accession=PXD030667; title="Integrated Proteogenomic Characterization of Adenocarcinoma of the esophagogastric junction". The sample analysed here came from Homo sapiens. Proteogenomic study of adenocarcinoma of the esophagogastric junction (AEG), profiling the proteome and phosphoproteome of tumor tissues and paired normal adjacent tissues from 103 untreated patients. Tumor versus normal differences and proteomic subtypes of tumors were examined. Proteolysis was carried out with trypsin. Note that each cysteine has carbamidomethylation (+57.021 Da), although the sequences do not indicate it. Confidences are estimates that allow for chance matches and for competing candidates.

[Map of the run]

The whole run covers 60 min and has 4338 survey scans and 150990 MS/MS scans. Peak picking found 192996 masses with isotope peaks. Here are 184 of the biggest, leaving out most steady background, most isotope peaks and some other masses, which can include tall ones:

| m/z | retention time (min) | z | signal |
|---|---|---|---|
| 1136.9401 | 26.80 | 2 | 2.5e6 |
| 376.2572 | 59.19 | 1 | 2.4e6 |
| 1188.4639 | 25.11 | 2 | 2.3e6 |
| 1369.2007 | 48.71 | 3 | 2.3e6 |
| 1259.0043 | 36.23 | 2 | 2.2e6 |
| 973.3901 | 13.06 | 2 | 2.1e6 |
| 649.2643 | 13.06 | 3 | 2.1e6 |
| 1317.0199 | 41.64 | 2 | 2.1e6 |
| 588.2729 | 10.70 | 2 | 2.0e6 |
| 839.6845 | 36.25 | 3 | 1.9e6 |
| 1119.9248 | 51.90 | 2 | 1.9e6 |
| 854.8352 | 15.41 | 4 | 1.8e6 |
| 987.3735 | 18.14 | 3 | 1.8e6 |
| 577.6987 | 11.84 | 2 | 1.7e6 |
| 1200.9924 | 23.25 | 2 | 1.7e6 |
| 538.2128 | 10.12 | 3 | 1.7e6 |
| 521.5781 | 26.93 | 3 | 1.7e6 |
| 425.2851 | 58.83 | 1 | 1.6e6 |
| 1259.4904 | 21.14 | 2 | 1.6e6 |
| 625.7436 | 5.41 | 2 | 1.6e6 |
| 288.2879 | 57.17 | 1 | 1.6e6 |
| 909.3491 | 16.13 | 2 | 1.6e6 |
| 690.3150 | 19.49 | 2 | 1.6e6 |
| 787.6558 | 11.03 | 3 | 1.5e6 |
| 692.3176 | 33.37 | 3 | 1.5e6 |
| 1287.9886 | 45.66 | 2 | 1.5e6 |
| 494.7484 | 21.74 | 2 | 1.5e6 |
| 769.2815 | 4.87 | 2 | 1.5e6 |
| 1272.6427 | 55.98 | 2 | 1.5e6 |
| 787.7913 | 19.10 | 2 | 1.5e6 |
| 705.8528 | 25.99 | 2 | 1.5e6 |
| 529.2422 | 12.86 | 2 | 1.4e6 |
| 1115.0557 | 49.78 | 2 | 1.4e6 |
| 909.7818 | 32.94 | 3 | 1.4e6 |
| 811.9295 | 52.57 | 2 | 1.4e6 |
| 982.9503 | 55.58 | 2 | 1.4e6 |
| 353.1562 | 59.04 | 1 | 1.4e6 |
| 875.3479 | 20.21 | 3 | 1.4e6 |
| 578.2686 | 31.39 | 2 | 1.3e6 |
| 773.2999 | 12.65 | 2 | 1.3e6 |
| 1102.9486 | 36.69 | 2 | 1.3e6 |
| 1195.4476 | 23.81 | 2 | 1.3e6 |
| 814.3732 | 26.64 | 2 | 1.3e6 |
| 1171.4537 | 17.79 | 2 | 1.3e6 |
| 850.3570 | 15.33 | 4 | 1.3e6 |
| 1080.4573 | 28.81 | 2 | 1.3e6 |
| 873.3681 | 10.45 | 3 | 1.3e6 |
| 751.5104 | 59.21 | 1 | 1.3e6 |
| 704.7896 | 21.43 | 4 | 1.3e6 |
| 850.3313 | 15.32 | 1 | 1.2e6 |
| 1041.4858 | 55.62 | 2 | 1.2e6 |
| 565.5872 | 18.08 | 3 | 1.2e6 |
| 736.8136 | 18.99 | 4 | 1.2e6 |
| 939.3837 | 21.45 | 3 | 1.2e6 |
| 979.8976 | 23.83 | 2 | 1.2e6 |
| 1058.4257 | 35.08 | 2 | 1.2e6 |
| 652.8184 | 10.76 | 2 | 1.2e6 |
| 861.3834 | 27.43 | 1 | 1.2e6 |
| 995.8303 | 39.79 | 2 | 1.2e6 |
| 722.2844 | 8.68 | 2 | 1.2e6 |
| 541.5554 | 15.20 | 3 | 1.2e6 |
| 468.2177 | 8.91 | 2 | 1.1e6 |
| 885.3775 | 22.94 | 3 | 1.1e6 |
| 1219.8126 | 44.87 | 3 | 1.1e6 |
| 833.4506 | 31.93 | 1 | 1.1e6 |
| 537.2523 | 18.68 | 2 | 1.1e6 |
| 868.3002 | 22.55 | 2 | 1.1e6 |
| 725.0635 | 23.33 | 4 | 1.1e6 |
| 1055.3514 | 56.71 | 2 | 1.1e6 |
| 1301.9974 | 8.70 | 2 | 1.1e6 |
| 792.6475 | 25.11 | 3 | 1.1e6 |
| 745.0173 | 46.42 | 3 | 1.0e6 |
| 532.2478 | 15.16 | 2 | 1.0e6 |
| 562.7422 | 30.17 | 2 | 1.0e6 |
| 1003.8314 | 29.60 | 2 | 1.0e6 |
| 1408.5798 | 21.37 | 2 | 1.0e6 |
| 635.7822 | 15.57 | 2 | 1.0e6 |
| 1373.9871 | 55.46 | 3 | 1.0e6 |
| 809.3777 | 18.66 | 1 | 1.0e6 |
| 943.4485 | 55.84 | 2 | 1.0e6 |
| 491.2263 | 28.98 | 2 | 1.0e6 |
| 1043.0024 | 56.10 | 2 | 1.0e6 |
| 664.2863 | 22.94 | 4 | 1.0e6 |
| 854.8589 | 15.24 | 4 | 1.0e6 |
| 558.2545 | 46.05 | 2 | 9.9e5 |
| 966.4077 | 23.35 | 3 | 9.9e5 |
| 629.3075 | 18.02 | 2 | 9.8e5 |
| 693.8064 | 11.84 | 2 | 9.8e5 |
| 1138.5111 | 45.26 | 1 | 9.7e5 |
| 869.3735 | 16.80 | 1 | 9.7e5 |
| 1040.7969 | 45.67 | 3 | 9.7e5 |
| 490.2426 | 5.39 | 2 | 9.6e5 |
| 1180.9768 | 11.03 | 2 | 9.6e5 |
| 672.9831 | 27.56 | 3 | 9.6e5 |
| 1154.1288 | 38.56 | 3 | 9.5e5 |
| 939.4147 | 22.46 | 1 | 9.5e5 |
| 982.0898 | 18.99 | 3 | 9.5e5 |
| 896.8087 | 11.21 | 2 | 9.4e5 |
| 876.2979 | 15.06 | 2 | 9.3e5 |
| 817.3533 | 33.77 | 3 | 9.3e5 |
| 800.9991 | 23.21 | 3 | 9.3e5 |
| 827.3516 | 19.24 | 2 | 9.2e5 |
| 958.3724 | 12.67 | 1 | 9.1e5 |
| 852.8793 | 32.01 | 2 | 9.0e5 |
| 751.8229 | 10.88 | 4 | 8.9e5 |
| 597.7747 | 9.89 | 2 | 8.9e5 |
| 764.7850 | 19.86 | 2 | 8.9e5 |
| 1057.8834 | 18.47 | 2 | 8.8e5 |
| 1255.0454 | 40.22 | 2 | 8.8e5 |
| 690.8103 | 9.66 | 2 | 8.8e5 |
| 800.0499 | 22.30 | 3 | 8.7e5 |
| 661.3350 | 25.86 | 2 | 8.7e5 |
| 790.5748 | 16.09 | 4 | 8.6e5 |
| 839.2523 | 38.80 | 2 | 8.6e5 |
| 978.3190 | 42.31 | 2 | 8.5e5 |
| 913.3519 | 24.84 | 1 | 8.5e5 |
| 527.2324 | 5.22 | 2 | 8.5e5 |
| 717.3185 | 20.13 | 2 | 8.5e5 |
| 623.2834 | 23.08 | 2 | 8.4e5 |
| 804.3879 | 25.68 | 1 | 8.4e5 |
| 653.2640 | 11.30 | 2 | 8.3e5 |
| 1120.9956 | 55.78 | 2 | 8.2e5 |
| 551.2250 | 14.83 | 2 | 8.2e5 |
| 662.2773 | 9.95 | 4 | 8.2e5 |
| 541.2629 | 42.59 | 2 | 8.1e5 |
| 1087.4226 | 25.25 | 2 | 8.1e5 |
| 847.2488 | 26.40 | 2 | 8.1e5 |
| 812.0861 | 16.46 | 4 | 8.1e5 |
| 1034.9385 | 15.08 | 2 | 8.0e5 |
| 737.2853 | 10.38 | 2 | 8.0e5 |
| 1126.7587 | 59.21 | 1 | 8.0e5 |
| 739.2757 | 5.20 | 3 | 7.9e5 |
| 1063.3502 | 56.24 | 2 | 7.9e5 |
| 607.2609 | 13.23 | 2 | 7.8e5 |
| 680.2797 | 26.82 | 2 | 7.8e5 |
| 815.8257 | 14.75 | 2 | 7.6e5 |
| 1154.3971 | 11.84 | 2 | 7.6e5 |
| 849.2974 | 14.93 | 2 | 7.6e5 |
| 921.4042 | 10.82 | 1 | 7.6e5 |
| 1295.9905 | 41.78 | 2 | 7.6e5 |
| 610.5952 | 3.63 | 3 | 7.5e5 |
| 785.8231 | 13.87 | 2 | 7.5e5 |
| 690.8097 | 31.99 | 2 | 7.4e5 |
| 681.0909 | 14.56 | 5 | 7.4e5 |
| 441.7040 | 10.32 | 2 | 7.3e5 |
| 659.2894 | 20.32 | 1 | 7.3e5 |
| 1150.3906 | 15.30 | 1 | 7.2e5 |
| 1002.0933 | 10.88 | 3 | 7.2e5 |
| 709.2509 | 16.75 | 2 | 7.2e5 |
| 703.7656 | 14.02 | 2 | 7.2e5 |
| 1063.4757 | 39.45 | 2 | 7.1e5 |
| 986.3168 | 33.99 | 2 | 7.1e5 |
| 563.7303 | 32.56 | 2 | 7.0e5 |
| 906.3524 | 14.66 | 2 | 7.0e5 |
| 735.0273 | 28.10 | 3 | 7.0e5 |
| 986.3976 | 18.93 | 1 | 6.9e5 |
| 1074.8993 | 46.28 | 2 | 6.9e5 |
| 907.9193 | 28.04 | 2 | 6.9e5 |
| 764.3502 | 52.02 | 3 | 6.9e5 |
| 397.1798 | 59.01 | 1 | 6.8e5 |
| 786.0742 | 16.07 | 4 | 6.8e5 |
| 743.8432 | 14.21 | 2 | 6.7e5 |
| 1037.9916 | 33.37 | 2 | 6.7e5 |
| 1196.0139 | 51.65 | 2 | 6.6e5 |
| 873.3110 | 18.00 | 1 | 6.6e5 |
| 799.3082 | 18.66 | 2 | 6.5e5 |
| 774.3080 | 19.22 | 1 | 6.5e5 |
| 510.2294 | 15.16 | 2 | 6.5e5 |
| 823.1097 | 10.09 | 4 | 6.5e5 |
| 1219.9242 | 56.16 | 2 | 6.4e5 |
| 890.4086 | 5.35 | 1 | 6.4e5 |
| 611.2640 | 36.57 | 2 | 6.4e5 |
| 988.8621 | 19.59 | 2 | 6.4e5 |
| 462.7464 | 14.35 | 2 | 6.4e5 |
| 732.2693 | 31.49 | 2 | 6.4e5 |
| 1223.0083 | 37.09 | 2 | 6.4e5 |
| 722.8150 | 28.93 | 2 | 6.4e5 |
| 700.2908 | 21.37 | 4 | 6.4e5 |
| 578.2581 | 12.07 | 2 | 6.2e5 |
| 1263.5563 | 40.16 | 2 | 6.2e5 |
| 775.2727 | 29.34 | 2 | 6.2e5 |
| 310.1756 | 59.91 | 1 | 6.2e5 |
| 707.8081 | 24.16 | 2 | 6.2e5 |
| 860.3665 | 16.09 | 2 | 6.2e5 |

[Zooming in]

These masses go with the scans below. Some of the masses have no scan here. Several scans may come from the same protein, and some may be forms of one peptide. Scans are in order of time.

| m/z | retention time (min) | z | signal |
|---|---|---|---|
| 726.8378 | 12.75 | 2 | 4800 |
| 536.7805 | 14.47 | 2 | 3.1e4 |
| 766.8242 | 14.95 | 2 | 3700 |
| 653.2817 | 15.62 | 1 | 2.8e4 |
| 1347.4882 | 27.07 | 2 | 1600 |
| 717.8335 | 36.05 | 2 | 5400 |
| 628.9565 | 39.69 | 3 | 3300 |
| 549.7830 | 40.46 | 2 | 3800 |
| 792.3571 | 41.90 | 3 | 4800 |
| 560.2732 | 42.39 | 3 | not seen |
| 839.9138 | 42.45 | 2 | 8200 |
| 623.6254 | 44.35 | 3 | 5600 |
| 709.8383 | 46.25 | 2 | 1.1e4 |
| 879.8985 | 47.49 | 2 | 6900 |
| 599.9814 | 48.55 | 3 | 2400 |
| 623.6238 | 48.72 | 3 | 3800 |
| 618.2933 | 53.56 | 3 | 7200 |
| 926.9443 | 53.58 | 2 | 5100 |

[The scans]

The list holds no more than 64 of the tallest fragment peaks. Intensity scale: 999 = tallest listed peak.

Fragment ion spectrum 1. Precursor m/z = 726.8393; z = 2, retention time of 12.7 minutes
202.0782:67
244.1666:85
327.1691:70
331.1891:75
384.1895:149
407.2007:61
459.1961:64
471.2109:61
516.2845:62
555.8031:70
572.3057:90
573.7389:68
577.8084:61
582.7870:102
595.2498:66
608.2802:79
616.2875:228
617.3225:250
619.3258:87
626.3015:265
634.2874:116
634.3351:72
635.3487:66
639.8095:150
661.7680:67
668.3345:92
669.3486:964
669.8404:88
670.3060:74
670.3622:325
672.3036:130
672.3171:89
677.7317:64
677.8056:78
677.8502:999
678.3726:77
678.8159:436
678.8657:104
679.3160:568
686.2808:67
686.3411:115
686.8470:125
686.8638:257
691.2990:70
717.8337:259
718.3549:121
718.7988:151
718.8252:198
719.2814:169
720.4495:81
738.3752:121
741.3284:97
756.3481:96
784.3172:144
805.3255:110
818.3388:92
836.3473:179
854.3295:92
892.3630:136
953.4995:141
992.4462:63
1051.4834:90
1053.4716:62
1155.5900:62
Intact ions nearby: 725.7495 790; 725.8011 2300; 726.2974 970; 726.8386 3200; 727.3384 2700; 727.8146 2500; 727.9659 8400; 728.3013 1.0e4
Peptide call: SNSISKS(+79.97)PGPSSPK - confident, 99%
From: LIM domain kinase 2 (LIMK2, P53671)
Annotated peaks:
- b2, 202.08
- y2, 244.17
- b4-H2O, 384.19
- b5-H2O, 471.21
- y6, 572.31
- y11++, 582.79
- b6, 617.32
- y12++, 626.30
- y13-H3PO4++, 634.34
- y7, 669.35
- p-H3PO4++, 677.85
- b7-H3PO4, 686.34
- p-H2O++, 717.83
- y8-H3PO4, 738.38
- b7, 784.32
- y8-H2O, 818.34
- y8, 836.35
- y10-H3PO4, 953.50
- y10, 1051.48

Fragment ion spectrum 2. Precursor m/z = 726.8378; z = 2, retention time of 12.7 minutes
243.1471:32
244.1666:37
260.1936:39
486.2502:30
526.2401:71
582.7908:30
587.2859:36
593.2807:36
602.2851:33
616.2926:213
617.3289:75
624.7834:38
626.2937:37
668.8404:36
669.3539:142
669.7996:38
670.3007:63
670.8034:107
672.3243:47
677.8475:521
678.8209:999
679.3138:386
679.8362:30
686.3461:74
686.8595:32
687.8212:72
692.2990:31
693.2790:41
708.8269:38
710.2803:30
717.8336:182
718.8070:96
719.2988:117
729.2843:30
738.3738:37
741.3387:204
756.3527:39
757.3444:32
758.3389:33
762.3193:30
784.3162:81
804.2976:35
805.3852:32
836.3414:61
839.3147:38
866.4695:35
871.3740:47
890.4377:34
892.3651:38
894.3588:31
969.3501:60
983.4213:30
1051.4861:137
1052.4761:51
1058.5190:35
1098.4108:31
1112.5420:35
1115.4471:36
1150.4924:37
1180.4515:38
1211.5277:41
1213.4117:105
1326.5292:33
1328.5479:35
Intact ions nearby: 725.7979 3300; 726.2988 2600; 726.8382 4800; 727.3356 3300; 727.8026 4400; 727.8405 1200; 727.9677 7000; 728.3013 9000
Same precursor as scan 1 and at about the same time. The peaks in common include scan 1's b6, b7, y2, y7, y8, y10, y11++ and y12++.
Peptide call: SNSISKS(+79.97)PGPSSPK - confident, 99%
From: LIM domain kinase 2 (LIMK2, P53671)
Annotated peaks:
- y2, 244.17
- y10++, 526.24
- y11++, 582.79
- b6, 617.33
- y12++, 626.29
- y7, 669.35
- p-H3PO4++, 677.85
- b7-H3PO4, 686.35
- p-H2O++, 717.83
- y8-H3PO4, 738.37
- b7, 784.32
- y8, 836.34
- y9-H3PO4, 866.47
- y10, 1051.49

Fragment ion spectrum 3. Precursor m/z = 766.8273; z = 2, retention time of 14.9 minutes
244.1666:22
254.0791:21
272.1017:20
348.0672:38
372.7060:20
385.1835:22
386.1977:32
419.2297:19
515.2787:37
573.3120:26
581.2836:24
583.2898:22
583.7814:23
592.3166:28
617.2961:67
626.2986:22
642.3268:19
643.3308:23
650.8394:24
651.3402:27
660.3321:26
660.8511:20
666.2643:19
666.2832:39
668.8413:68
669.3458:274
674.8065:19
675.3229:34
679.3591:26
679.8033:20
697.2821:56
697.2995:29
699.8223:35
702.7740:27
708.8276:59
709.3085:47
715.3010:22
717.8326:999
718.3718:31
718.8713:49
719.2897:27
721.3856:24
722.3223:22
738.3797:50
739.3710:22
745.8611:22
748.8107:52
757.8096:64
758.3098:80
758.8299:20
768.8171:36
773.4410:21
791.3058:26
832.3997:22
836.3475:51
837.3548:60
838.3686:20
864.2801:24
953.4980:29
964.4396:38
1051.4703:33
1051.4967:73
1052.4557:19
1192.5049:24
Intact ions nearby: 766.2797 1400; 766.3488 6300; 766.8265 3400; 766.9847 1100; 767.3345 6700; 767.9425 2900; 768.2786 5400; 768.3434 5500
Relative to scan 1, this peptide measures about 79.98 Da heavier. Shared peaks include scan 1's y2, y7, y8 and y10. Moved by the same mass, divided by the ion's charge: scan 1's b6 to 697.28, b7 to 864.28, y12++ to 666.28.
Peptide call: SNS(+79.97)ISKS(+79.97)PGPSSPK - likely, 80% or S(+79.97)NSISKS(+79.97)PGPSSPK - unlikely, 20%
The peaks do not settle the modification site.
From: LIM domain kinase 2 (LIMK2, P53671)
Annotated peaks (best match):
- y2, 244.17
- y5, 515.28
- y12-H3PO4++, 617.30
- y7-H2O, 651.34
- y12++, 666.28
- y7, 669.35
- b6, 697.28
- p-H3PO4++, 717.83
- y8-H3PO4, 738.38
- p-H2O++, 757.81
- p-NH3++, 758.31
- y8, 836.35
- b7, 864.28
- y10-H3PO4, 953.50
- y9, 964.44
- y10, 1051.47

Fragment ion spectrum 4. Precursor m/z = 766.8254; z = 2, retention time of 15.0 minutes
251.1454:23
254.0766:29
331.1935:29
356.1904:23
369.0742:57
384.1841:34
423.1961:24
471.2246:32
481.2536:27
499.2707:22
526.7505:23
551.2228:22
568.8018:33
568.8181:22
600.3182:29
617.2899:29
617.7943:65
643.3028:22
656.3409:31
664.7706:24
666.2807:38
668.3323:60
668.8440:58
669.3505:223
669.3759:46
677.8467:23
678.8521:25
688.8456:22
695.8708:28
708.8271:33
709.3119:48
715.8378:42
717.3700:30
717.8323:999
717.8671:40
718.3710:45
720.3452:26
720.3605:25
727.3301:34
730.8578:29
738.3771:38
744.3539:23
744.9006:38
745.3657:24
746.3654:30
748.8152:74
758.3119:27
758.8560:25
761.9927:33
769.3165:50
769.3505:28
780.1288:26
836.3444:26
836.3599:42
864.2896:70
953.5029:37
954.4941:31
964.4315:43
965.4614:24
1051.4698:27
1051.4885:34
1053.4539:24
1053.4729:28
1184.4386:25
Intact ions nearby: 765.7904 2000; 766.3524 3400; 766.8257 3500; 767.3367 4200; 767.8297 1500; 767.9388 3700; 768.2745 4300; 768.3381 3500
Against scan 1, the neutral mass is about 79.97 Da heavier. Recurring here: scan 1's y7, y8 and y10. Moved by the same mass, divided by the ion's charge: scan 1's b7 to 864.29, y12++ to 666.28.
Peptide call: SNS(+79.97)ISKS(+79.97)PGPSSPK - probable, 95%
From: LIM domain kinase 2 (LIMK2, P53671)
Annotated peaks:
- y3, 331.19
- b3, 369.07
- b4-H3PO4, 384.18
- b5-H3PO4, 471.22
- y12-H3PO4++, 617.29
- y12++, 666.28
- y7, 669.35
- p-H3PO4++, 717.83
- y8-H3PO4, 738.38
- p-NH3++, 758.31
- y8, 836.36
- b7, 864.29
- y10-H3PO4, 953.50
- y9, 964.43
- y10, 1051.49
- b11-H2O, 1184.44

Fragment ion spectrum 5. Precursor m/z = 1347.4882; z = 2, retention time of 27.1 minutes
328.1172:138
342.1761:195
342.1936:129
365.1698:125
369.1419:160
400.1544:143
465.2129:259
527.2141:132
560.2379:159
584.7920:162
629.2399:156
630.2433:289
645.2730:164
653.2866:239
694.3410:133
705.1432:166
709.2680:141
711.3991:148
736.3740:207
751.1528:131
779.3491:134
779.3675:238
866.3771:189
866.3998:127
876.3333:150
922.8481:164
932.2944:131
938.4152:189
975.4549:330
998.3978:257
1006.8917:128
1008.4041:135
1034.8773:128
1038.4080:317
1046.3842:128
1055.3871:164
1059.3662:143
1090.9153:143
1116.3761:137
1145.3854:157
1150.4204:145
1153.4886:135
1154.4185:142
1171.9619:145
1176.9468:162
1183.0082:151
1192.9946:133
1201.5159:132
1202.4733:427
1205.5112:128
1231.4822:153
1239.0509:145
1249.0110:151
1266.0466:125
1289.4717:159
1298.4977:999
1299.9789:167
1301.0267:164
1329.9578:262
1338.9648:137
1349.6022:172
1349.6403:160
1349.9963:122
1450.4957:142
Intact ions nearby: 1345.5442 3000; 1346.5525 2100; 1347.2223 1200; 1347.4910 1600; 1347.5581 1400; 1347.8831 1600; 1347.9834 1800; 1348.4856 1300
Peptide call: APETDDS(+79.97)FSDVDCHSNQEDTGCK - possible, 40% or APETDDSFS(+79.97)DVDCHSNQEDTGCK - unlikely, 35% or APETDDSFSDVDCHS(+79.97)NQEDTGCK - unlikely, 10% or none of these - unlikely, 15%
The peaks do not settle the modification site.
From: Protein PMS2CL (PMS2CL, Q68D20)
Annotated peaks (best match):
- y4, 465.21
- b6, 629.24
- y6, 709.27
- y15++, 876.33
- y9, 1038.41
- b10, 1145.39
- p-H3PO4++, 1298.50
- p-NH3++, 1338.96

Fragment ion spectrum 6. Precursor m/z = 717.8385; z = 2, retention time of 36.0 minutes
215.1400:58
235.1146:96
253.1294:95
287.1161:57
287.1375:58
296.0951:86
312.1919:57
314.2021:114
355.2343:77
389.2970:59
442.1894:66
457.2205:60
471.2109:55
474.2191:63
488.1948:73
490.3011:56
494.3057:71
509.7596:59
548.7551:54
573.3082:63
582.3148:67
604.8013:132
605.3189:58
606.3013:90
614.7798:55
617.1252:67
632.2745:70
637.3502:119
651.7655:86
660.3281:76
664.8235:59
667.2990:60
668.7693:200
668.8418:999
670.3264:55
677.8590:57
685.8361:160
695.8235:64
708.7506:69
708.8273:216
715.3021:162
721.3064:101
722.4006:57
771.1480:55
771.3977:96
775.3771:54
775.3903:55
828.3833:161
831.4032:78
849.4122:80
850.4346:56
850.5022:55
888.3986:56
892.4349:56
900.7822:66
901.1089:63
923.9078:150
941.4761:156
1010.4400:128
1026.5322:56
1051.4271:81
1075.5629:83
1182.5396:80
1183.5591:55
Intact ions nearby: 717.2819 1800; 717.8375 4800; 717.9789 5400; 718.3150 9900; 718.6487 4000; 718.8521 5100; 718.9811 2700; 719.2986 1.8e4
Peptide call: KS(+79.97)PTLLEVSM(+15.99)PH - probable, 95%
From: Potassium voltage-gated channel subfamily KQT member 1 (KCNQ1, P51787)
Annotated peaks:
- y2, 253.13
- b2, 296.10
- PTL internal, 312.19
- y11-H3PO4++, 604.80
- p-H3PO4++, 668.84
- p-CH4SO++, 685.84
- p-H2O++, 708.83
- y6, 715.30
- y7, 828.38
- b7-H2O, 831.40
- b7, 849.41
- b8-H3PO4, 850.50
- y8, 941.48
- b10, 1182.54

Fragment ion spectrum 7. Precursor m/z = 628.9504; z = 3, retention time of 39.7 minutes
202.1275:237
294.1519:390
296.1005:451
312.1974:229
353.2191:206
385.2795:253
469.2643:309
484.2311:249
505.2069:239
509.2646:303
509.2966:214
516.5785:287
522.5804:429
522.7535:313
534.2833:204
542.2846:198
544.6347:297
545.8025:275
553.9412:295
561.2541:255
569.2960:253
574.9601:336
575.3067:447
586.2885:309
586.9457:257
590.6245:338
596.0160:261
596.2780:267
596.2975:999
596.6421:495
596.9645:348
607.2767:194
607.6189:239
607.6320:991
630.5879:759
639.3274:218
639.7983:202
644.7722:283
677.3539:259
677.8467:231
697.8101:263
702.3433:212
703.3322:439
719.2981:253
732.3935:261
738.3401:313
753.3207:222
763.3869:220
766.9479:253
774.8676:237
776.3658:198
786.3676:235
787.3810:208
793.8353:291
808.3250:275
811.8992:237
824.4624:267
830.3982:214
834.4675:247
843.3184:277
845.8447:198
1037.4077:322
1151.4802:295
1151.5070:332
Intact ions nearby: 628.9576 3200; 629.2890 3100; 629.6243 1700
Peptide call: KS(+79.97)PTLLEVSM(+15.99)PHFM(+15.99)R - possible, 40% or none of these - possible, 60%
From: Potassium voltage-gated channel subfamily KQT member 1 (KCNQ1, P51787), if the peptide is right
Annotated peaks:
- b2, 296.10
- b9-H3PO4++, 469.26
- b9-H2O++, 509.26
- y4-CH4SO, 542.28
- p-H3PO4+++, 596.30
- b5, 607.28
- p-CH4SO+++, 607.63
- y10++, 639.80
- y5, 703.33
- y12-NH3++, 738.34
- y6-CH4SO, 786.37

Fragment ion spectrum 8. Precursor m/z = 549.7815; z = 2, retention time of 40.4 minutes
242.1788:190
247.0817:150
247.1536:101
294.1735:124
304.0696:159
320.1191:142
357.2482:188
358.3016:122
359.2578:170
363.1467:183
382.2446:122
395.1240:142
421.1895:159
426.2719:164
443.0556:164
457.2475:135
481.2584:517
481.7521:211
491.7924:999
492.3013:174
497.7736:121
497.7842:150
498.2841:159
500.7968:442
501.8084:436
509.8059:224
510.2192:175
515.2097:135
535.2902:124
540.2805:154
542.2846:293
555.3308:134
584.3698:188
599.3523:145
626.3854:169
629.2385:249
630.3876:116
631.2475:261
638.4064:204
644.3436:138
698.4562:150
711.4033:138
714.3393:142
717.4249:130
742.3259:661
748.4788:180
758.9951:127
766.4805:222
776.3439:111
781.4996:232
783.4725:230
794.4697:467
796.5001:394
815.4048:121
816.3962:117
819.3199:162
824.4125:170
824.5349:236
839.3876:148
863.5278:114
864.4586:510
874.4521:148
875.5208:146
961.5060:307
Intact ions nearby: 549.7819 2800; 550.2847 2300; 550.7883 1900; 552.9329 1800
Peptide call: HPS(+79.97)LGGLPIK - confident, 99%
From: Phospholipid-transporting ATPase VD (ATP10D, Q9P241)
Annotated peaks:
- y3, 357.25
- y9++, 481.26
- p-H3PO4++, 500.80
- b4, 515.21
- y6, 584.37
- b6, 629.24
- b7-H3PO4, 644.34
- b7, 742.33
- y8-H3PO4, 766.48
- b8, 839.39
- y9-H3PO4, 863.53
- y8, 864.46
- y9, 961.51

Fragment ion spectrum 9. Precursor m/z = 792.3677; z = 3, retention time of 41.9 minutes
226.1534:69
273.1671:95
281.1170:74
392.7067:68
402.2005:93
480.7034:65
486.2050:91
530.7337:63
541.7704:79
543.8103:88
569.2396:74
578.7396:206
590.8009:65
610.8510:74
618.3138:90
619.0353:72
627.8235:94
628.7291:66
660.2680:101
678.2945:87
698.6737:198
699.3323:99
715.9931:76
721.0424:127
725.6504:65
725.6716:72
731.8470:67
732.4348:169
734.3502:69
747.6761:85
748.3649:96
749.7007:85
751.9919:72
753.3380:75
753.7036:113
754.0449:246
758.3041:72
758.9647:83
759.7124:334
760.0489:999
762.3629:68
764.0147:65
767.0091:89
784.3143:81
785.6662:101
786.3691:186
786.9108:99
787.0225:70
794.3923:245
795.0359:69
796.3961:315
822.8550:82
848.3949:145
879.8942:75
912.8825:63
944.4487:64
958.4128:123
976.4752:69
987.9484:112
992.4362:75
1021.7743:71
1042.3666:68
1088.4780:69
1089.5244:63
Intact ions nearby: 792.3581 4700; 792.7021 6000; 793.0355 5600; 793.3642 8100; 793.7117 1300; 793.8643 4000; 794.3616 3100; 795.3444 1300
Peptide call: SNSISKS(+79.97)PGPSS(+79.97)PKEPLLFSR - likely, 65% or SNSISKS(+79.97)PGPS(+79.97)SPKEPLLFSR - unlikely, 15% or none of these - unlikely, 20%
The peaks do not settle the modification site.
From: LIM domain kinase 2 (LIMK2, P53671), if the peptide is right
Annotated peaks (best match):
- b4, 402.20
- y9++, 543.81
- y10-H2O++, 618.31
- y6, 732.43
- p-H3PO4+++, 759.71
- b7, 784.31
- p-H2O+++, 786.37
- y14++, 796.40
- y15++, 879.89

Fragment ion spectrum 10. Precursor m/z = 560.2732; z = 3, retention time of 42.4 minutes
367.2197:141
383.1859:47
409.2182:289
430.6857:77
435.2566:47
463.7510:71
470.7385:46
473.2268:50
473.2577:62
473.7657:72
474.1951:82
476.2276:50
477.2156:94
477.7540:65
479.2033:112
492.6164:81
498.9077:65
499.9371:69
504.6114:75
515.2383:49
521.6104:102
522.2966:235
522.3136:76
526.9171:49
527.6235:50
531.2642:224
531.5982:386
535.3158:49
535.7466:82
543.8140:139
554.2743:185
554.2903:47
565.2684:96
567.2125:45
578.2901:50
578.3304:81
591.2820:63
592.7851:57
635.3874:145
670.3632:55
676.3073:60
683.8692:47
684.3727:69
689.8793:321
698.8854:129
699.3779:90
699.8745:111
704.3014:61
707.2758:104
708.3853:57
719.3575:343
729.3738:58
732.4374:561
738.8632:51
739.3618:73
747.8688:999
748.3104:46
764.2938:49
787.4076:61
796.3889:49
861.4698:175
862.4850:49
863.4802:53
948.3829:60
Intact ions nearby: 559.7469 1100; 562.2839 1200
Peptide call: SPGPSS(+79.97)PKEPLLFSR - probable, 95%
From: LIM domain kinase 2 (LIMK2, P53671)
Annotated peaks:
- y3, 409.22
- b9++, 474.20
- y4, 522.30
- p-H3PO4+++, 527.62
- y14+++, 531.26
- y14+++ isotope, 531.60
- y9++, 543.81
- p-H2O+++, 554.27
- y10-H3PO4++, 578.33
- y5, 635.39
- y12-H3PO4++, 670.36
- y13-H3PO4++, 698.89
- y12++, 719.36
- y6, 732.44
- y13-H2O++, 738.86
- y13-NH3++, 739.36
- y13++, 747.87
- y14++, 796.39
- y7, 861.47

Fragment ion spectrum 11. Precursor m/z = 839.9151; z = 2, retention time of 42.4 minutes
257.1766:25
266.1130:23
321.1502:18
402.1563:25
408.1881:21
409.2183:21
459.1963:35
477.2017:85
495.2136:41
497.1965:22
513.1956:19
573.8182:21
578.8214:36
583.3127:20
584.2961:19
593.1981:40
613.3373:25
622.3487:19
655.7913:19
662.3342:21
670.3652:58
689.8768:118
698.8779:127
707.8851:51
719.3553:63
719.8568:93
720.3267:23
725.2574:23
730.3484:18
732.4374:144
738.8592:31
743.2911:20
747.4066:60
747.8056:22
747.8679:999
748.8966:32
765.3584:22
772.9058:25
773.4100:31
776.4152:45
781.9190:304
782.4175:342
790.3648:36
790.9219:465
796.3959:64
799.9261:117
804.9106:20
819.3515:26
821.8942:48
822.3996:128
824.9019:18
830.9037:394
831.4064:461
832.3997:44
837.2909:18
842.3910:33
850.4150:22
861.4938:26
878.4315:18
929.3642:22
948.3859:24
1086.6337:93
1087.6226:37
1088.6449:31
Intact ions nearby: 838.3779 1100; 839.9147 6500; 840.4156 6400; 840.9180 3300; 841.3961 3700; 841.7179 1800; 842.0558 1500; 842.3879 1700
The same neutral mass as scan 10, at another charge and at about the same time. Recurring here: scan 10's y3, y6, y12++, y13++ and y14++.
Peptide call: SPGPSS(+79.97)PKEPLLFSR - likely, 65% or SPGPS(+79.97)SPKEPLLFSR - unlikely, 30%
The peaks do not settle the modification site.
From: LIM domain kinase 2 (LIMK2, P53671)
Annotated peaks (best match):
- b4-H2O, 321.15
- b5-H2O, 408.19
- y3, 409.22
- b6-H3PO4, 495.21
- b6, 593.20
- y12-H3PO4++, 670.37
- y13-H3PO4++, 698.88
- y12++, 719.36
- y12++ isotope, 719.86
- y6, 732.44
- y13-H2O++, 738.86
- y14-H3PO4++, 747.41
- y13++, 747.87
- p-H3PO4++, 790.92
- y14++, 796.40
- p-H2O++, 830.90
- p-NH3++, 831.41
- y7, 861.49
- b9-H2O, 929.36
- y9, 1086.63

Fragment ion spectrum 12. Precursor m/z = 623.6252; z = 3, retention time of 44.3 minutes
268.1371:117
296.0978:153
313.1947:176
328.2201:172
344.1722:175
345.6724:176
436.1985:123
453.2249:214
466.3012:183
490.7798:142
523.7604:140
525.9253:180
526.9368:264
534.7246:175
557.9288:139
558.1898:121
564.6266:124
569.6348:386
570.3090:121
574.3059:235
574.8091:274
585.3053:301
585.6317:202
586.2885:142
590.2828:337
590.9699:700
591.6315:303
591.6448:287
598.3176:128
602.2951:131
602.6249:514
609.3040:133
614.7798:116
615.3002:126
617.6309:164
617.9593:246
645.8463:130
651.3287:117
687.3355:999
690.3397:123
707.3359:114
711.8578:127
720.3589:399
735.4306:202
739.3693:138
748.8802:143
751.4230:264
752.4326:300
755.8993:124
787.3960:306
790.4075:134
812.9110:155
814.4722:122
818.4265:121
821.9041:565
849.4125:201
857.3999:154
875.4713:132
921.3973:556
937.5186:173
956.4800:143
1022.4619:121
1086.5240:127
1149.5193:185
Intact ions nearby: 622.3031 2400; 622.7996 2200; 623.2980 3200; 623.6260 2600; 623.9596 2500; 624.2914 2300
Against scan 6, this peptide measures about 434.19 Da heavier. Shared peaks include that scan's b2 and b7. Shifted by that mass: scan 6's y2 to 687.34 (y5 here), y6 to 1149.52 (y9 here).
Peptide call: KS(+79.97)PTLLEVSM(+15.99)PHFMR - probable, 95%
From: Potassium voltage-gated channel subfamily KQT member 1 (KCNQ1, P51787)
Annotated peaks:
- b2, 296.10
- TLL internal, 328.22
- y5++, 344.17
- y3-NH3, 436.20
- y3, 453.22
- y4, 590.28
- p-H3PO4+++, 590.97
- p-CH4SO+++, 602.30
- p-H2O+++, 617.63
- p-NH3+++, 617.96
- y5, 687.34
- b6, 720.36
- b7-H3PO4, 751.42
- y13++, 787.40
- y14-H3PO4++, 821.90
- b7, 849.41
- y7-CH4SO, 857.40
- y7, 921.40
- b9-H3PO4, 937.52
- y9, 1149.52

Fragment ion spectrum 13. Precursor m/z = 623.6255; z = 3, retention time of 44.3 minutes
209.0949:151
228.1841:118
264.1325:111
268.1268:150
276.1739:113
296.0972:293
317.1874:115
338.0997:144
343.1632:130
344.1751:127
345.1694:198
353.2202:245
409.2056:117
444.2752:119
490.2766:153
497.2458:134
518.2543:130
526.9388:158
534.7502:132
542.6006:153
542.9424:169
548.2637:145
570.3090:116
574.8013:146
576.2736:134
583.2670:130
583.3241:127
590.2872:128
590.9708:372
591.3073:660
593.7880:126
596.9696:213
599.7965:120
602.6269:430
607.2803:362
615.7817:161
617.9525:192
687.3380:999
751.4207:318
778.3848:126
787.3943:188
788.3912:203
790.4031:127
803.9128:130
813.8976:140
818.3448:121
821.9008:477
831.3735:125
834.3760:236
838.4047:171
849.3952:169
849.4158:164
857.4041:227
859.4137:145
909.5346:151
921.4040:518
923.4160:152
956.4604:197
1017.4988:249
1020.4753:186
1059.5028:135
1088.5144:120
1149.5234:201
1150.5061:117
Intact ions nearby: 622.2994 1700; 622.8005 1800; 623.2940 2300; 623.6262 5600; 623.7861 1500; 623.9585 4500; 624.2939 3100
Same precursor as scan 12 and at about the same time. Shared peaks include that scan's b2, b7, y4, y5, y5++, y7, y9 and y13++.
Peptide call: KS(+79.97)PTLLEVSM(+15.99)PHFMR - probable, 95%
From: Potassium voltage-gated channel subfamily KQT member 1 (KCNQ1, P51787)
Annotated peaks:
- b2, 296.10
- y5++, 344.18
- b9++, 518.25
- b10-NH3++, 583.27
- y4, 590.29
- p-H3PO4+++, 590.97
- b11-H3PO4++, 591.31
- b5, 607.28
- p-NH3+++, 617.95
- y5, 687.34
- b7-H3PO4, 751.42
- y13-H2O++, 778.38
- y13++, 787.39
- y14-H3PO4++, 821.90
- y6, 834.38
- b7, 849.42
- y7-CH4SO, 857.40
- y7, 921.40
- b9-H2O, 1017.50
- y8, 1020.48
- y9, 1149.52

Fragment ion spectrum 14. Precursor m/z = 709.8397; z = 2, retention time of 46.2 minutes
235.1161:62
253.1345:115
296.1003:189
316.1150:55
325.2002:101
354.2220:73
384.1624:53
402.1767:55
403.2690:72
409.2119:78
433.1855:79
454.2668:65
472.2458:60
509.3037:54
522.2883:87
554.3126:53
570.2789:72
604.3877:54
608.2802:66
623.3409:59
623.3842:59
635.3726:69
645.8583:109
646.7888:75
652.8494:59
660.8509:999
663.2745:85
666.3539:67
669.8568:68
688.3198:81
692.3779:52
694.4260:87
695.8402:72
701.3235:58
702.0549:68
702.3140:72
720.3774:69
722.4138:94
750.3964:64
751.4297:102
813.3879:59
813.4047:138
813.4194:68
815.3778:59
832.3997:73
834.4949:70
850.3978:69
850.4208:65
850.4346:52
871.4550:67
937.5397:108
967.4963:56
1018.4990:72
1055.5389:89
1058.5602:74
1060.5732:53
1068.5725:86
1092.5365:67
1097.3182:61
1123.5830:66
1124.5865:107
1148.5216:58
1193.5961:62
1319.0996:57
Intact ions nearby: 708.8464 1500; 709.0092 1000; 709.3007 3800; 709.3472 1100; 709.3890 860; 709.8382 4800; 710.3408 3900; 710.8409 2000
Peptide call: KS(+79.97)PTLLEVSMPH - confident, 98%
From: Potassium voltage-gated channel subfamily KQT member 1 (KCNQ1, P51787)
Annotated peaks:
- y2, 253.13
- b2, 296.10
- y3, 384.16
- b5-H3PO4, 509.30
- y5, 570.28
- p-H3PO4++, 660.85
- a6, 692.38
- p-NH3++, 701.32
- b6, 720.38
- b7-H3PO4, 751.43
- b7-NH3, 832.40
- b9-H3PO4, 937.54
- b9-NH3, 1018.50
- b10-H3PO4, 1068.57
- y10, 1123.58
- b10-H2O, 1148.52

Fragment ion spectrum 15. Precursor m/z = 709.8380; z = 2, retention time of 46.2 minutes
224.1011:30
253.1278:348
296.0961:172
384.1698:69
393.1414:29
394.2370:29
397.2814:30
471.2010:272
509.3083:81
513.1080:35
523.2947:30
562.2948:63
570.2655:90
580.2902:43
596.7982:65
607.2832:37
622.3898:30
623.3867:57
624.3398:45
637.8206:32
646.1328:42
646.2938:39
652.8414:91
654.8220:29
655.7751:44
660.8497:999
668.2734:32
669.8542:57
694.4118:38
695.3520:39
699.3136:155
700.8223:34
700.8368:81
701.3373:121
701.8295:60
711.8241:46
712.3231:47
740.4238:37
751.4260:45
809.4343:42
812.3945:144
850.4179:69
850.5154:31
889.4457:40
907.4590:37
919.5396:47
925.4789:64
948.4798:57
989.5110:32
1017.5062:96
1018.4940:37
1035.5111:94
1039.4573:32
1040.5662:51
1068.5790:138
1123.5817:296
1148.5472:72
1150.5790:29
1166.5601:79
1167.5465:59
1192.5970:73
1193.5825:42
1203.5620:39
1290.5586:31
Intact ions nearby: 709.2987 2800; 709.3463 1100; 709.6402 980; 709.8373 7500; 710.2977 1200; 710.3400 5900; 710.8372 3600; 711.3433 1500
Same precursor as scan 14 and at about the same time. Recurring here: scan 14's b2, y2, y3, y5 and y10.
Peptide call: KS(+79.97)PTLLEVSMPH - confident, 99%
From: Potassium voltage-gated channel subfamily KQT member 1 (KCNQ1, P51787)
Annotated peaks:
- y2, 253.13
- b2, 296.10
- y3, 384.17
- y4, 471.20
- b5-H3PO4, 509.31
- y10++, 562.29
- y5, 570.27
- y11-H3PO4++, 596.80
- b5, 607.28
- b6-H3PO4, 622.39
- p-H3PO4++, 660.85
- y6, 699.31
- p-H2O++, 700.84
- p-H2O++ isotope, 701.34
- b7-H3PO4, 751.43
- y7, 812.39
- y8-H2O, 907.46
- y8, 925.48
- b8, 948.48
- b9-H2O, 1017.51
- b9-NH3, 1018.49
- b9, 1035.51
- b10-H3PO4, 1068.58
- y10, 1123.58
- b10-H2O, 1148.55
- b10, 1166.56
- y11-H3PO4, 1192.60

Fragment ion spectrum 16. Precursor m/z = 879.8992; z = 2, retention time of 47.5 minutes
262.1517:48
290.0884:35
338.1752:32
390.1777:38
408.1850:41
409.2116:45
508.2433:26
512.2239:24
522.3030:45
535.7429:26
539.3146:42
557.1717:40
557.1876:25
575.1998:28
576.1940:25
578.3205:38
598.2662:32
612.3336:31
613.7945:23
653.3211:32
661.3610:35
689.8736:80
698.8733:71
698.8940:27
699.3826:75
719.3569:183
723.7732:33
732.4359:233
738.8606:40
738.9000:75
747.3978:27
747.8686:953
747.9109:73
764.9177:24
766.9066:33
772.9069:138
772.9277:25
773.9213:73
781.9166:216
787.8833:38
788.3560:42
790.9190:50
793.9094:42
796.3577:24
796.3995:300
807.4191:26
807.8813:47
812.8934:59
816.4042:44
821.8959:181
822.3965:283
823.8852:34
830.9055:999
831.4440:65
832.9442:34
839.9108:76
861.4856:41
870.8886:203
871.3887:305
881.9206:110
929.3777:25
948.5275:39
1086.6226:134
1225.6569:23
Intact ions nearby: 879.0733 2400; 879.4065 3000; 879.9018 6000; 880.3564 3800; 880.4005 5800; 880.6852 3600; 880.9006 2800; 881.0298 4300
Compared with scan 10, the neutral mass is about 79.99 Da heavier. The peaks in common include that scan's y3, y4, y6, y7, y12++, y13++ and y14++.
Peptide call: S(+79.97)PGPSS(+79.97)PKEPLLFSR - confident, 98%
From: LIM domain kinase 2 (LIMK2, P53671)
Annotated peaks:
- y2, 262.15
- b5-H3PO4, 408.19
- y3, 409.21
- y4, 522.30
- y10-H3PO4++, 578.32
- y13-H3PO4++, 698.87
- y12++, 719.36
- y6, 732.44
- y13-H2O++, 738.86
- y14-H3PO4++, 747.40
- y13++, 747.87
- y14-NH3++, 787.88
- y14++, 796.40
- p-H3PO4++, 830.91
- y7, 861.49
- p-H2O++, 870.89
- p-NH3++, 871.39
- b9-H3PO4, 929.38
- y9, 1086.62

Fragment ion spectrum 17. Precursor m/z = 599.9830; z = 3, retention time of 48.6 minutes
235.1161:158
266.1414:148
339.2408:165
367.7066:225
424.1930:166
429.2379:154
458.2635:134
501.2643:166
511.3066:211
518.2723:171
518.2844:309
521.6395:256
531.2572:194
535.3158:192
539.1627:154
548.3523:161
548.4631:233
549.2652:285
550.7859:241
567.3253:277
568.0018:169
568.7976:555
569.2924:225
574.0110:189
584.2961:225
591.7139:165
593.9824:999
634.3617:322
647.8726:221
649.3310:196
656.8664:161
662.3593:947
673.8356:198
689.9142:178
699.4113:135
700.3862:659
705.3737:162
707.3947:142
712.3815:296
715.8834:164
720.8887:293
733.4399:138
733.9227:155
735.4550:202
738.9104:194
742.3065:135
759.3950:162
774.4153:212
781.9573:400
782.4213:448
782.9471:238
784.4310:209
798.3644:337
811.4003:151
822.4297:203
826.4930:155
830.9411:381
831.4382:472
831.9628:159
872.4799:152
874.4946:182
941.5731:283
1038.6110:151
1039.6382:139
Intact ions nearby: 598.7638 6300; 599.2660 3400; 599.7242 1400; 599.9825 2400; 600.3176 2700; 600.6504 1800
Peptide call: HPSLGGLPIKS(+79.97)LEEIK - confident, 99%
From: Phospholipid-transporting ATPase VD (ATP10D, Q9P241)
Annotated peaks:
- b2, 235.12
- b6-H2O++, 266.14
- PIK internal, 339.24
- y4-NH3, 501.26
- y4, 518.28
- b6-H2O, 531.26
- b11-H3PO4++, 535.32
- p-H3PO4+++, 567.33
- y9++, 568.80
- b11++, 584.30
- p-H2O+++, 593.98
- a7, 634.36
- b7, 662.36
- y13-H3PO4++, 689.91
- y6-H3PO4, 700.39
- b13++, 705.37
- b14-H3PO4++, 720.89
- y14-H3PO4++, 733.44
- y13++, 738.91
- y15-H3PO4++, 781.96
- y14++, 782.42
- y6, 798.36
- y15-NH3++, 822.43
- y15++, 830.94
- y15++ isotope, 831.44
- y8-H3PO4, 941.57
- y9-H3PO4, 1038.61

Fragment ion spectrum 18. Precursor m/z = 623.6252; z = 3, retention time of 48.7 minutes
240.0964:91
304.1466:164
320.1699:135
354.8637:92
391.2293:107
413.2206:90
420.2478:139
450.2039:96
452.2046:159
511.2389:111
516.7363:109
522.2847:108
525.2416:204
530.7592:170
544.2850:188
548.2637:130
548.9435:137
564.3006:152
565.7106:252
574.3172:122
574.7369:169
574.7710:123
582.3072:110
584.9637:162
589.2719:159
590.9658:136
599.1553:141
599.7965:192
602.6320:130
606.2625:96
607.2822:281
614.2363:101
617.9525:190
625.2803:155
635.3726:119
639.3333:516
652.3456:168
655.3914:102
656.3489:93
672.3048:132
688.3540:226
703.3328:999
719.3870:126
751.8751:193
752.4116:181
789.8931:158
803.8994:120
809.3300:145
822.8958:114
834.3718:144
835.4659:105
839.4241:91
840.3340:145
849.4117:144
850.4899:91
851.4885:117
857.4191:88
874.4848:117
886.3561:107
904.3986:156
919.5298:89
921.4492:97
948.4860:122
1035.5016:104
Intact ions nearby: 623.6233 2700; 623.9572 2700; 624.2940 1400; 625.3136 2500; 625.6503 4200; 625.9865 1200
The same precursor as scan 13, but 4 min later. A modification may sit on another residue here, which would move the fragments between the two sites. The peaks in common include scan 13's b5, b7 and y6.
Peptide call: KS(+79.97)PTLLEVSMPHFM(+15.99)R - probable, 85% or none of these - unlikely, 15%
From: Potassium voltage-gated channel subfamily KQT member 1 (KCNQ1, P51787)
Annotated peaks:
- b5++, 304.15
- y3-NH3, 452.20
- b10-H2O++, 574.77
- b5-H2O, 589.27
- p-H3PO4+++, 590.97
- b5, 607.28
- p-NH3+++, 617.95
- y5-CH4SO, 639.33
- y11-CH4SO++, 656.35
- y11++, 688.35
- y5, 703.33
- y6, 834.37
- b7, 849.41
- b8-H3PO4, 850.49
- b8, 948.49
- b9, 1035.50

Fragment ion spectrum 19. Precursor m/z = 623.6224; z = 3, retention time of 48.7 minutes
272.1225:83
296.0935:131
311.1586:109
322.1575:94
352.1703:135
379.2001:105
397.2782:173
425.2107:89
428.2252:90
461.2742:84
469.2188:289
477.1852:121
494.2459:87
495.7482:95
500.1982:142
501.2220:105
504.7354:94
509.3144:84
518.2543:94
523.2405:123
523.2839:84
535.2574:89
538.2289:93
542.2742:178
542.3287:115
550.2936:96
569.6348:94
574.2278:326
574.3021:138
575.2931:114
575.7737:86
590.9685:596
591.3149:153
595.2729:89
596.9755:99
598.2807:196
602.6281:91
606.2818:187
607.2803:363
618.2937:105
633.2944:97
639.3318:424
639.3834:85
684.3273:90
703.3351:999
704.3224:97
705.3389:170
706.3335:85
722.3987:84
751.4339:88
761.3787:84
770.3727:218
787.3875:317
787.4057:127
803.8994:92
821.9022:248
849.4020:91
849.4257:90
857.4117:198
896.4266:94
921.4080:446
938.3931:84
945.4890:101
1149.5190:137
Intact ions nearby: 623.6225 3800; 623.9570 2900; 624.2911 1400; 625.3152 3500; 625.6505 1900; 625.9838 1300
The same precursor as scan 12, but 4 min later. A modification may sit on another residue here, which would move the fragments between the two sites. The peaks in common include scan 12's b7, y7, y9 and y13++.
Peptide call: KS(+79.97)PTLLEVSMPHFM(+15.99)R - confident, 98%
From: Potassium voltage-gated channel subfamily KQT member 1 (KCNQ1, P51787)
Annotated peaks:
- y2, 322.16
- y5++, 352.17
- b7++, 425.21
- y3, 469.22
- b5-H3PO4, 509.31
- b9++, 518.25
- p-H3PO4+++, 590.97
- y4, 606.28
- b5, 607.28
- y5-CH4SO, 639.33
- y5, 703.34
- b7-H3PO4, 751.43
- y6-CH4SO, 770.37
- y13++, 787.41
- y14-H3PO4++, 821.90
- b7, 849.40
- y7-CH4SO, 857.41
- y7, 921.41
- y9, 1149.52

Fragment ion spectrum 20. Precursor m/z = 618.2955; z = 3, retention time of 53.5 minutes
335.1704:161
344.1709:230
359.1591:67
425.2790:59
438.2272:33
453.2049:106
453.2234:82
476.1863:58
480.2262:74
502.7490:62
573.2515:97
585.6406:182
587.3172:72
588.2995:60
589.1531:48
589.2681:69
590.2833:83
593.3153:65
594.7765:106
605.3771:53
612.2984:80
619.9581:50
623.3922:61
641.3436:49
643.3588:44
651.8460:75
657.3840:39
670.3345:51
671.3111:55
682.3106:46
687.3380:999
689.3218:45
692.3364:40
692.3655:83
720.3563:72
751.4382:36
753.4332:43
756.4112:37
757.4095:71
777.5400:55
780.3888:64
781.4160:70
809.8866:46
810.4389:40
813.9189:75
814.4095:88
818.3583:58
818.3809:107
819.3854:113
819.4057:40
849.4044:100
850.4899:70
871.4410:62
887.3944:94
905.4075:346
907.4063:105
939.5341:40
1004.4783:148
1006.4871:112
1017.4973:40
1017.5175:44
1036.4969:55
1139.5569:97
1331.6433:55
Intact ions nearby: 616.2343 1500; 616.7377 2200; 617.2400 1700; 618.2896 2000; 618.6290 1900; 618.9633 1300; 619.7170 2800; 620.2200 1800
Compared with scan 19, the neutral mass is about 15.98 Da lighter. Recurring here: scan 19's b7. Moved by the same mass, divided by the ion's charge: that scan's y5 to 687.34, y5++ to 344.17, y7 to 905.41.
Peptide call: KS(+79.97)PTLLEVSMPHFMR - probable, 95% or KSPT(+79.97)LLEVSMPHFMR - unlikely, 5%
The peaks do not settle the modification site.
From: Potassium voltage-gated channel subfamily KQT member 1 (KCNQ1, P51787)
Annotated peaks (best match):
- y5++, 344.17
- y7++, 453.20
- y3, 453.22
- b4-H2O, 476.19
- y8++, 502.75
- y4-NH3, 573.25
- p-H3PO4+++, 585.64
- b5-H2O, 589.27
- y4, 590.28
- p-H2O+++, 612.30
- b12-H3PO4++, 651.85
- y5, 687.34
- a6, 692.37
- b6, 720.36
- b7-H3PO4, 751.44
- y14-H3PO4++, 813.92
- y6, 818.38
- y6 isotope, 819.39
- b7, 849.40
- b8-H3PO4, 850.49
- y7-H2O, 887.39
- y7, 905.41
- y8, 1004.48
- b9-H2O, 1017.50

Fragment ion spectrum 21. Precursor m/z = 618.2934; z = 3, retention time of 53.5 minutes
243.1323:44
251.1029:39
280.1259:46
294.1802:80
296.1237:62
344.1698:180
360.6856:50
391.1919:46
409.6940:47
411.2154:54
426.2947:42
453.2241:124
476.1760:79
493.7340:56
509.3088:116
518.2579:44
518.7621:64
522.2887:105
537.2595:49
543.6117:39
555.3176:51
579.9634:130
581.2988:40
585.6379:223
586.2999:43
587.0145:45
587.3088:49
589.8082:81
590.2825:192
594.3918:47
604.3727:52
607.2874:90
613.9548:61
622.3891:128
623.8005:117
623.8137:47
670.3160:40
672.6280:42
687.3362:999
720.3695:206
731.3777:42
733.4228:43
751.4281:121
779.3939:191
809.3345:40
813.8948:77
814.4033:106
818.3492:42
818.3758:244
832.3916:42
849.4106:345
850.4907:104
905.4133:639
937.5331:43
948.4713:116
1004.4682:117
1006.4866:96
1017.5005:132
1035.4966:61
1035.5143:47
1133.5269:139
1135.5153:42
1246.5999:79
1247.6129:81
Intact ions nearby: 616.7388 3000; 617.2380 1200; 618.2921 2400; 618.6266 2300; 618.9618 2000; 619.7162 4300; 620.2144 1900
Same precursor as scan 20 and at about the same time. The peaks in common include that scan's b7, y3, y4, y5, y5++, y6, y7 and y8.
Peptide call: KS(+79.97)PTLLEVSMPHFMR - confident, 99%
From: Potassium voltage-gated channel subfamily KQT member 1 (KCNQ1, P51787)
Annotated peaks:
- LE internal, 243.13
- y5++, 344.17
- b6++, 360.69
- y6++, 409.69
- y3, 453.22
- y8-H2O++, 493.73
- b5-H3PO4, 509.31
- b9++, 518.26
- p-H3PO4+++, 585.64
- y4, 590.28
- b5, 607.29
- b6-H3PO4, 622.39
- b11-NH3++, 623.80
- y10++, 623.81
- y5-NH3, 670.32
- y5, 687.34
- b6, 720.37
- b7-H3PO4, 751.43
- y13++, 779.39
- y14-H3PO4++, 813.89
- y14-H3PO4++ isotope, 814.40
- y6, 818.38
- b7-NH3, 832.39
- b7, 849.41
- b8-H3PO4, 850.49
- y7, 905.41
- b9-H3PO4, 937.53
- b8, 948.47
- y8, 1004.47
- b9-H2O, 1017.50
- b9, 1035.51
- y9, 1133.53
- y10, 1246.60
- y10 isotope, 1247.61

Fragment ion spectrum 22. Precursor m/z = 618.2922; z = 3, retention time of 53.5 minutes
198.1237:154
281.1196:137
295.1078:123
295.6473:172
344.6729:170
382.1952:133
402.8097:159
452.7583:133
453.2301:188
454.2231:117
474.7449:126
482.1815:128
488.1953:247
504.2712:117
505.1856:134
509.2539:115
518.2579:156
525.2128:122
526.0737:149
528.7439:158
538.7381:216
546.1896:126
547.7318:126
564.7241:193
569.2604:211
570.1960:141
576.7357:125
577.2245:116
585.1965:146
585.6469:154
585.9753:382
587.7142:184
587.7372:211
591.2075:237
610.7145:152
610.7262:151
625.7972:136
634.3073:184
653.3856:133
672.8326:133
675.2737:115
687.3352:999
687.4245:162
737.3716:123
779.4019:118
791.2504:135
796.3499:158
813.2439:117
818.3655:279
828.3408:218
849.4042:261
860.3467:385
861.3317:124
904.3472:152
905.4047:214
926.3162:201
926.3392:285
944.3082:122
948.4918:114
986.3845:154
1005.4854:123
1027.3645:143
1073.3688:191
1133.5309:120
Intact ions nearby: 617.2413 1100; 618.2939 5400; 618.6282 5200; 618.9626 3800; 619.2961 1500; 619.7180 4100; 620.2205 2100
The same precursor as scan 21 and at about the same time. Shared peaks include scan 21's b8, b9++, y3, y5, y6, y7, y9 and y13++.
Peptide call: KS(+79.97)PTLLEVSMPHFMR - confident, 99%
From: Potassium voltage-gated channel subfamily KQT member 1 (KCNQ1, P51787)
Annotated peaks:
- b2-H3PO4, 198.12
- y4++, 295.65
- y3, 453.23
- b8++, 474.74
- b9-H2O++, 509.25
- b9++, 518.26
- p-H3PO4+++, 585.65
- PTLLEV internal, 653.39
- y5, 687.34
- y13++, 779.40
- y6, 818.37
- b7, 849.40
- y7, 905.40
- b8, 948.49
- y9, 1133.53

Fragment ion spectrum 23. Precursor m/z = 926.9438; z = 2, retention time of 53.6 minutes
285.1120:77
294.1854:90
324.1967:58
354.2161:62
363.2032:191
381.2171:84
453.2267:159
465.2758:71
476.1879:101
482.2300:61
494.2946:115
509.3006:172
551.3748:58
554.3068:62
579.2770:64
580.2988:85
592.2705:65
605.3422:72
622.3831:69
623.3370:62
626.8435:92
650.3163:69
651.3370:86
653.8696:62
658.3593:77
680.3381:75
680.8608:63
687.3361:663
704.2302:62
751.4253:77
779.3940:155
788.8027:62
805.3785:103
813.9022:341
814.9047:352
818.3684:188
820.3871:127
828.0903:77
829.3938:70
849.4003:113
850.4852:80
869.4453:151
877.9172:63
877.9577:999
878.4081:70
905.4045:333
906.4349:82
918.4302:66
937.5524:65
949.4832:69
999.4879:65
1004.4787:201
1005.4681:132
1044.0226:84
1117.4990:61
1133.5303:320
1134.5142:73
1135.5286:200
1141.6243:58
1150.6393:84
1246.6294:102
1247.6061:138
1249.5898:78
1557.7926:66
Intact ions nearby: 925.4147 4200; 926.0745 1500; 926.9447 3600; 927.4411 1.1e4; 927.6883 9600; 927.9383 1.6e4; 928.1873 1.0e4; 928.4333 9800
Same neutral mass as scan 20, at another charge and at about the same time. Shared peaks include that scan's b7, y3, y5, y6, y7 and y8.
Peptide call: KS(+79.97)PTLLEVSMPHFMR - confident, 99%
From: Potassium voltage-gated channel subfamily KQT member 1 (KCNQ1, P51787)
Annotated peaks:
- y3, 453.23
- b4-H2O, 476.19
- b5-H3PO4, 509.30
- b6-H3PO4, 622.38
- y11++, 680.34
- y5, 687.34
- b7-H3PO4, 751.43
- y13++, 779.39
- y14-H3PO4++, 813.90
- y6, 818.37
- b7, 849.40
- b8-H3PO4, 850.49
- p-H3PO4++, 877.96
- y7, 905.40
- p-NH3++, 918.43
- b9-H3PO4, 937.55
- y8, 1004.48
- y9, 1133.53
- y10, 1246.63
- y13, 1557.79

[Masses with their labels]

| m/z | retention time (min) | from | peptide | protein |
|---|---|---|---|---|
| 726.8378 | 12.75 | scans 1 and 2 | SNSISKS(+79.97)PGPSSPK | LIMK2 |
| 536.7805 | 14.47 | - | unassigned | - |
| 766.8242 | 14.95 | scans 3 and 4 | SNS(+79.97)ISKS(+79.97)PGPSSPK | LIMK2 |
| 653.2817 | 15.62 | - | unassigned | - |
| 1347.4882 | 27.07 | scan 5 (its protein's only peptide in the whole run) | APETDDS(+79.97)FSDVDCHSNQEDTGCK (site uncertain) | PMS2CL (rests on one peptide) |
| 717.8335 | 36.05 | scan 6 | KS(+79.97)PTLLEVSM(+15.99)PH | KCNQ1 |
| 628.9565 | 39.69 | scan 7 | KS(+79.97)PTLLEVSM(+15.99)PHFM(+15.99)R (only a guess) | KCNQ1, if the peptide is right |
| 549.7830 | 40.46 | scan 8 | HPS(+79.97)LGGLPIK | ATP10D |
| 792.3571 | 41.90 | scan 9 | SNSISKS(+79.97)PGPSS(+79.97)PKEPLLFSR (uncertain) | LIMK2, if the peptide is right |
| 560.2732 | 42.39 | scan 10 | SPGPSS(+79.97)PKEPLLFSR | LIMK2 |
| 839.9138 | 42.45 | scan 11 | SPGPSS(+79.97)PKEPLLFSR (site uncertain) | LIMK2 |
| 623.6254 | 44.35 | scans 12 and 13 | KS(+79.97)PTLLEVSM(+15.99)PHFMR | KCNQ1 |
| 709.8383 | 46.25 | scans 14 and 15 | KS(+79.97)PTLLEVSMPH | KCNQ1 |
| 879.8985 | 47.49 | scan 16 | S(+79.97)PGPSS(+79.97)PKEPLLFSR | LIMK2 |
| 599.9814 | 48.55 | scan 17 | HPSLGGLPIKS(+79.97)LEEIK | ATP10D |
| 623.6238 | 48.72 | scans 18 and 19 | KS(+79.97)PTLLEVSMPHFM(+15.99)R | KCNQ1 |
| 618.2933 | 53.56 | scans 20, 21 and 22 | KS(+79.97)PTLLEVSMPHFMR | KCNQ1 |
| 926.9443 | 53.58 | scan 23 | KS(+79.97)PTLLEVSMPHFMR | KCNQ1 |

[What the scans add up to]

- Scans 1, 2, 3, 4, 10, 11 and 16: 2 peptides of LIM domain kinase 2 (LIMK2, P53671). These scans cover residues 287-307 of its 638 residues. Scan 9 may belong here too.
- Scans 6, 12, 13, 14, 15, 18, 19, 20, 21, 22 and 23: 2 peptides of Potassium voltage-gated channel subfamily KQT member 1 (KCNQ1, P51787). These scans cover residues 467-481 of its 676 residues. Scan 7 may belong here too.
- Scans 8 and 17: 2 peptides of Phospholipid-transporting ATPase VD (ATP10D, Q9P241). These scans cover residues 611-626 of its 1426 residues.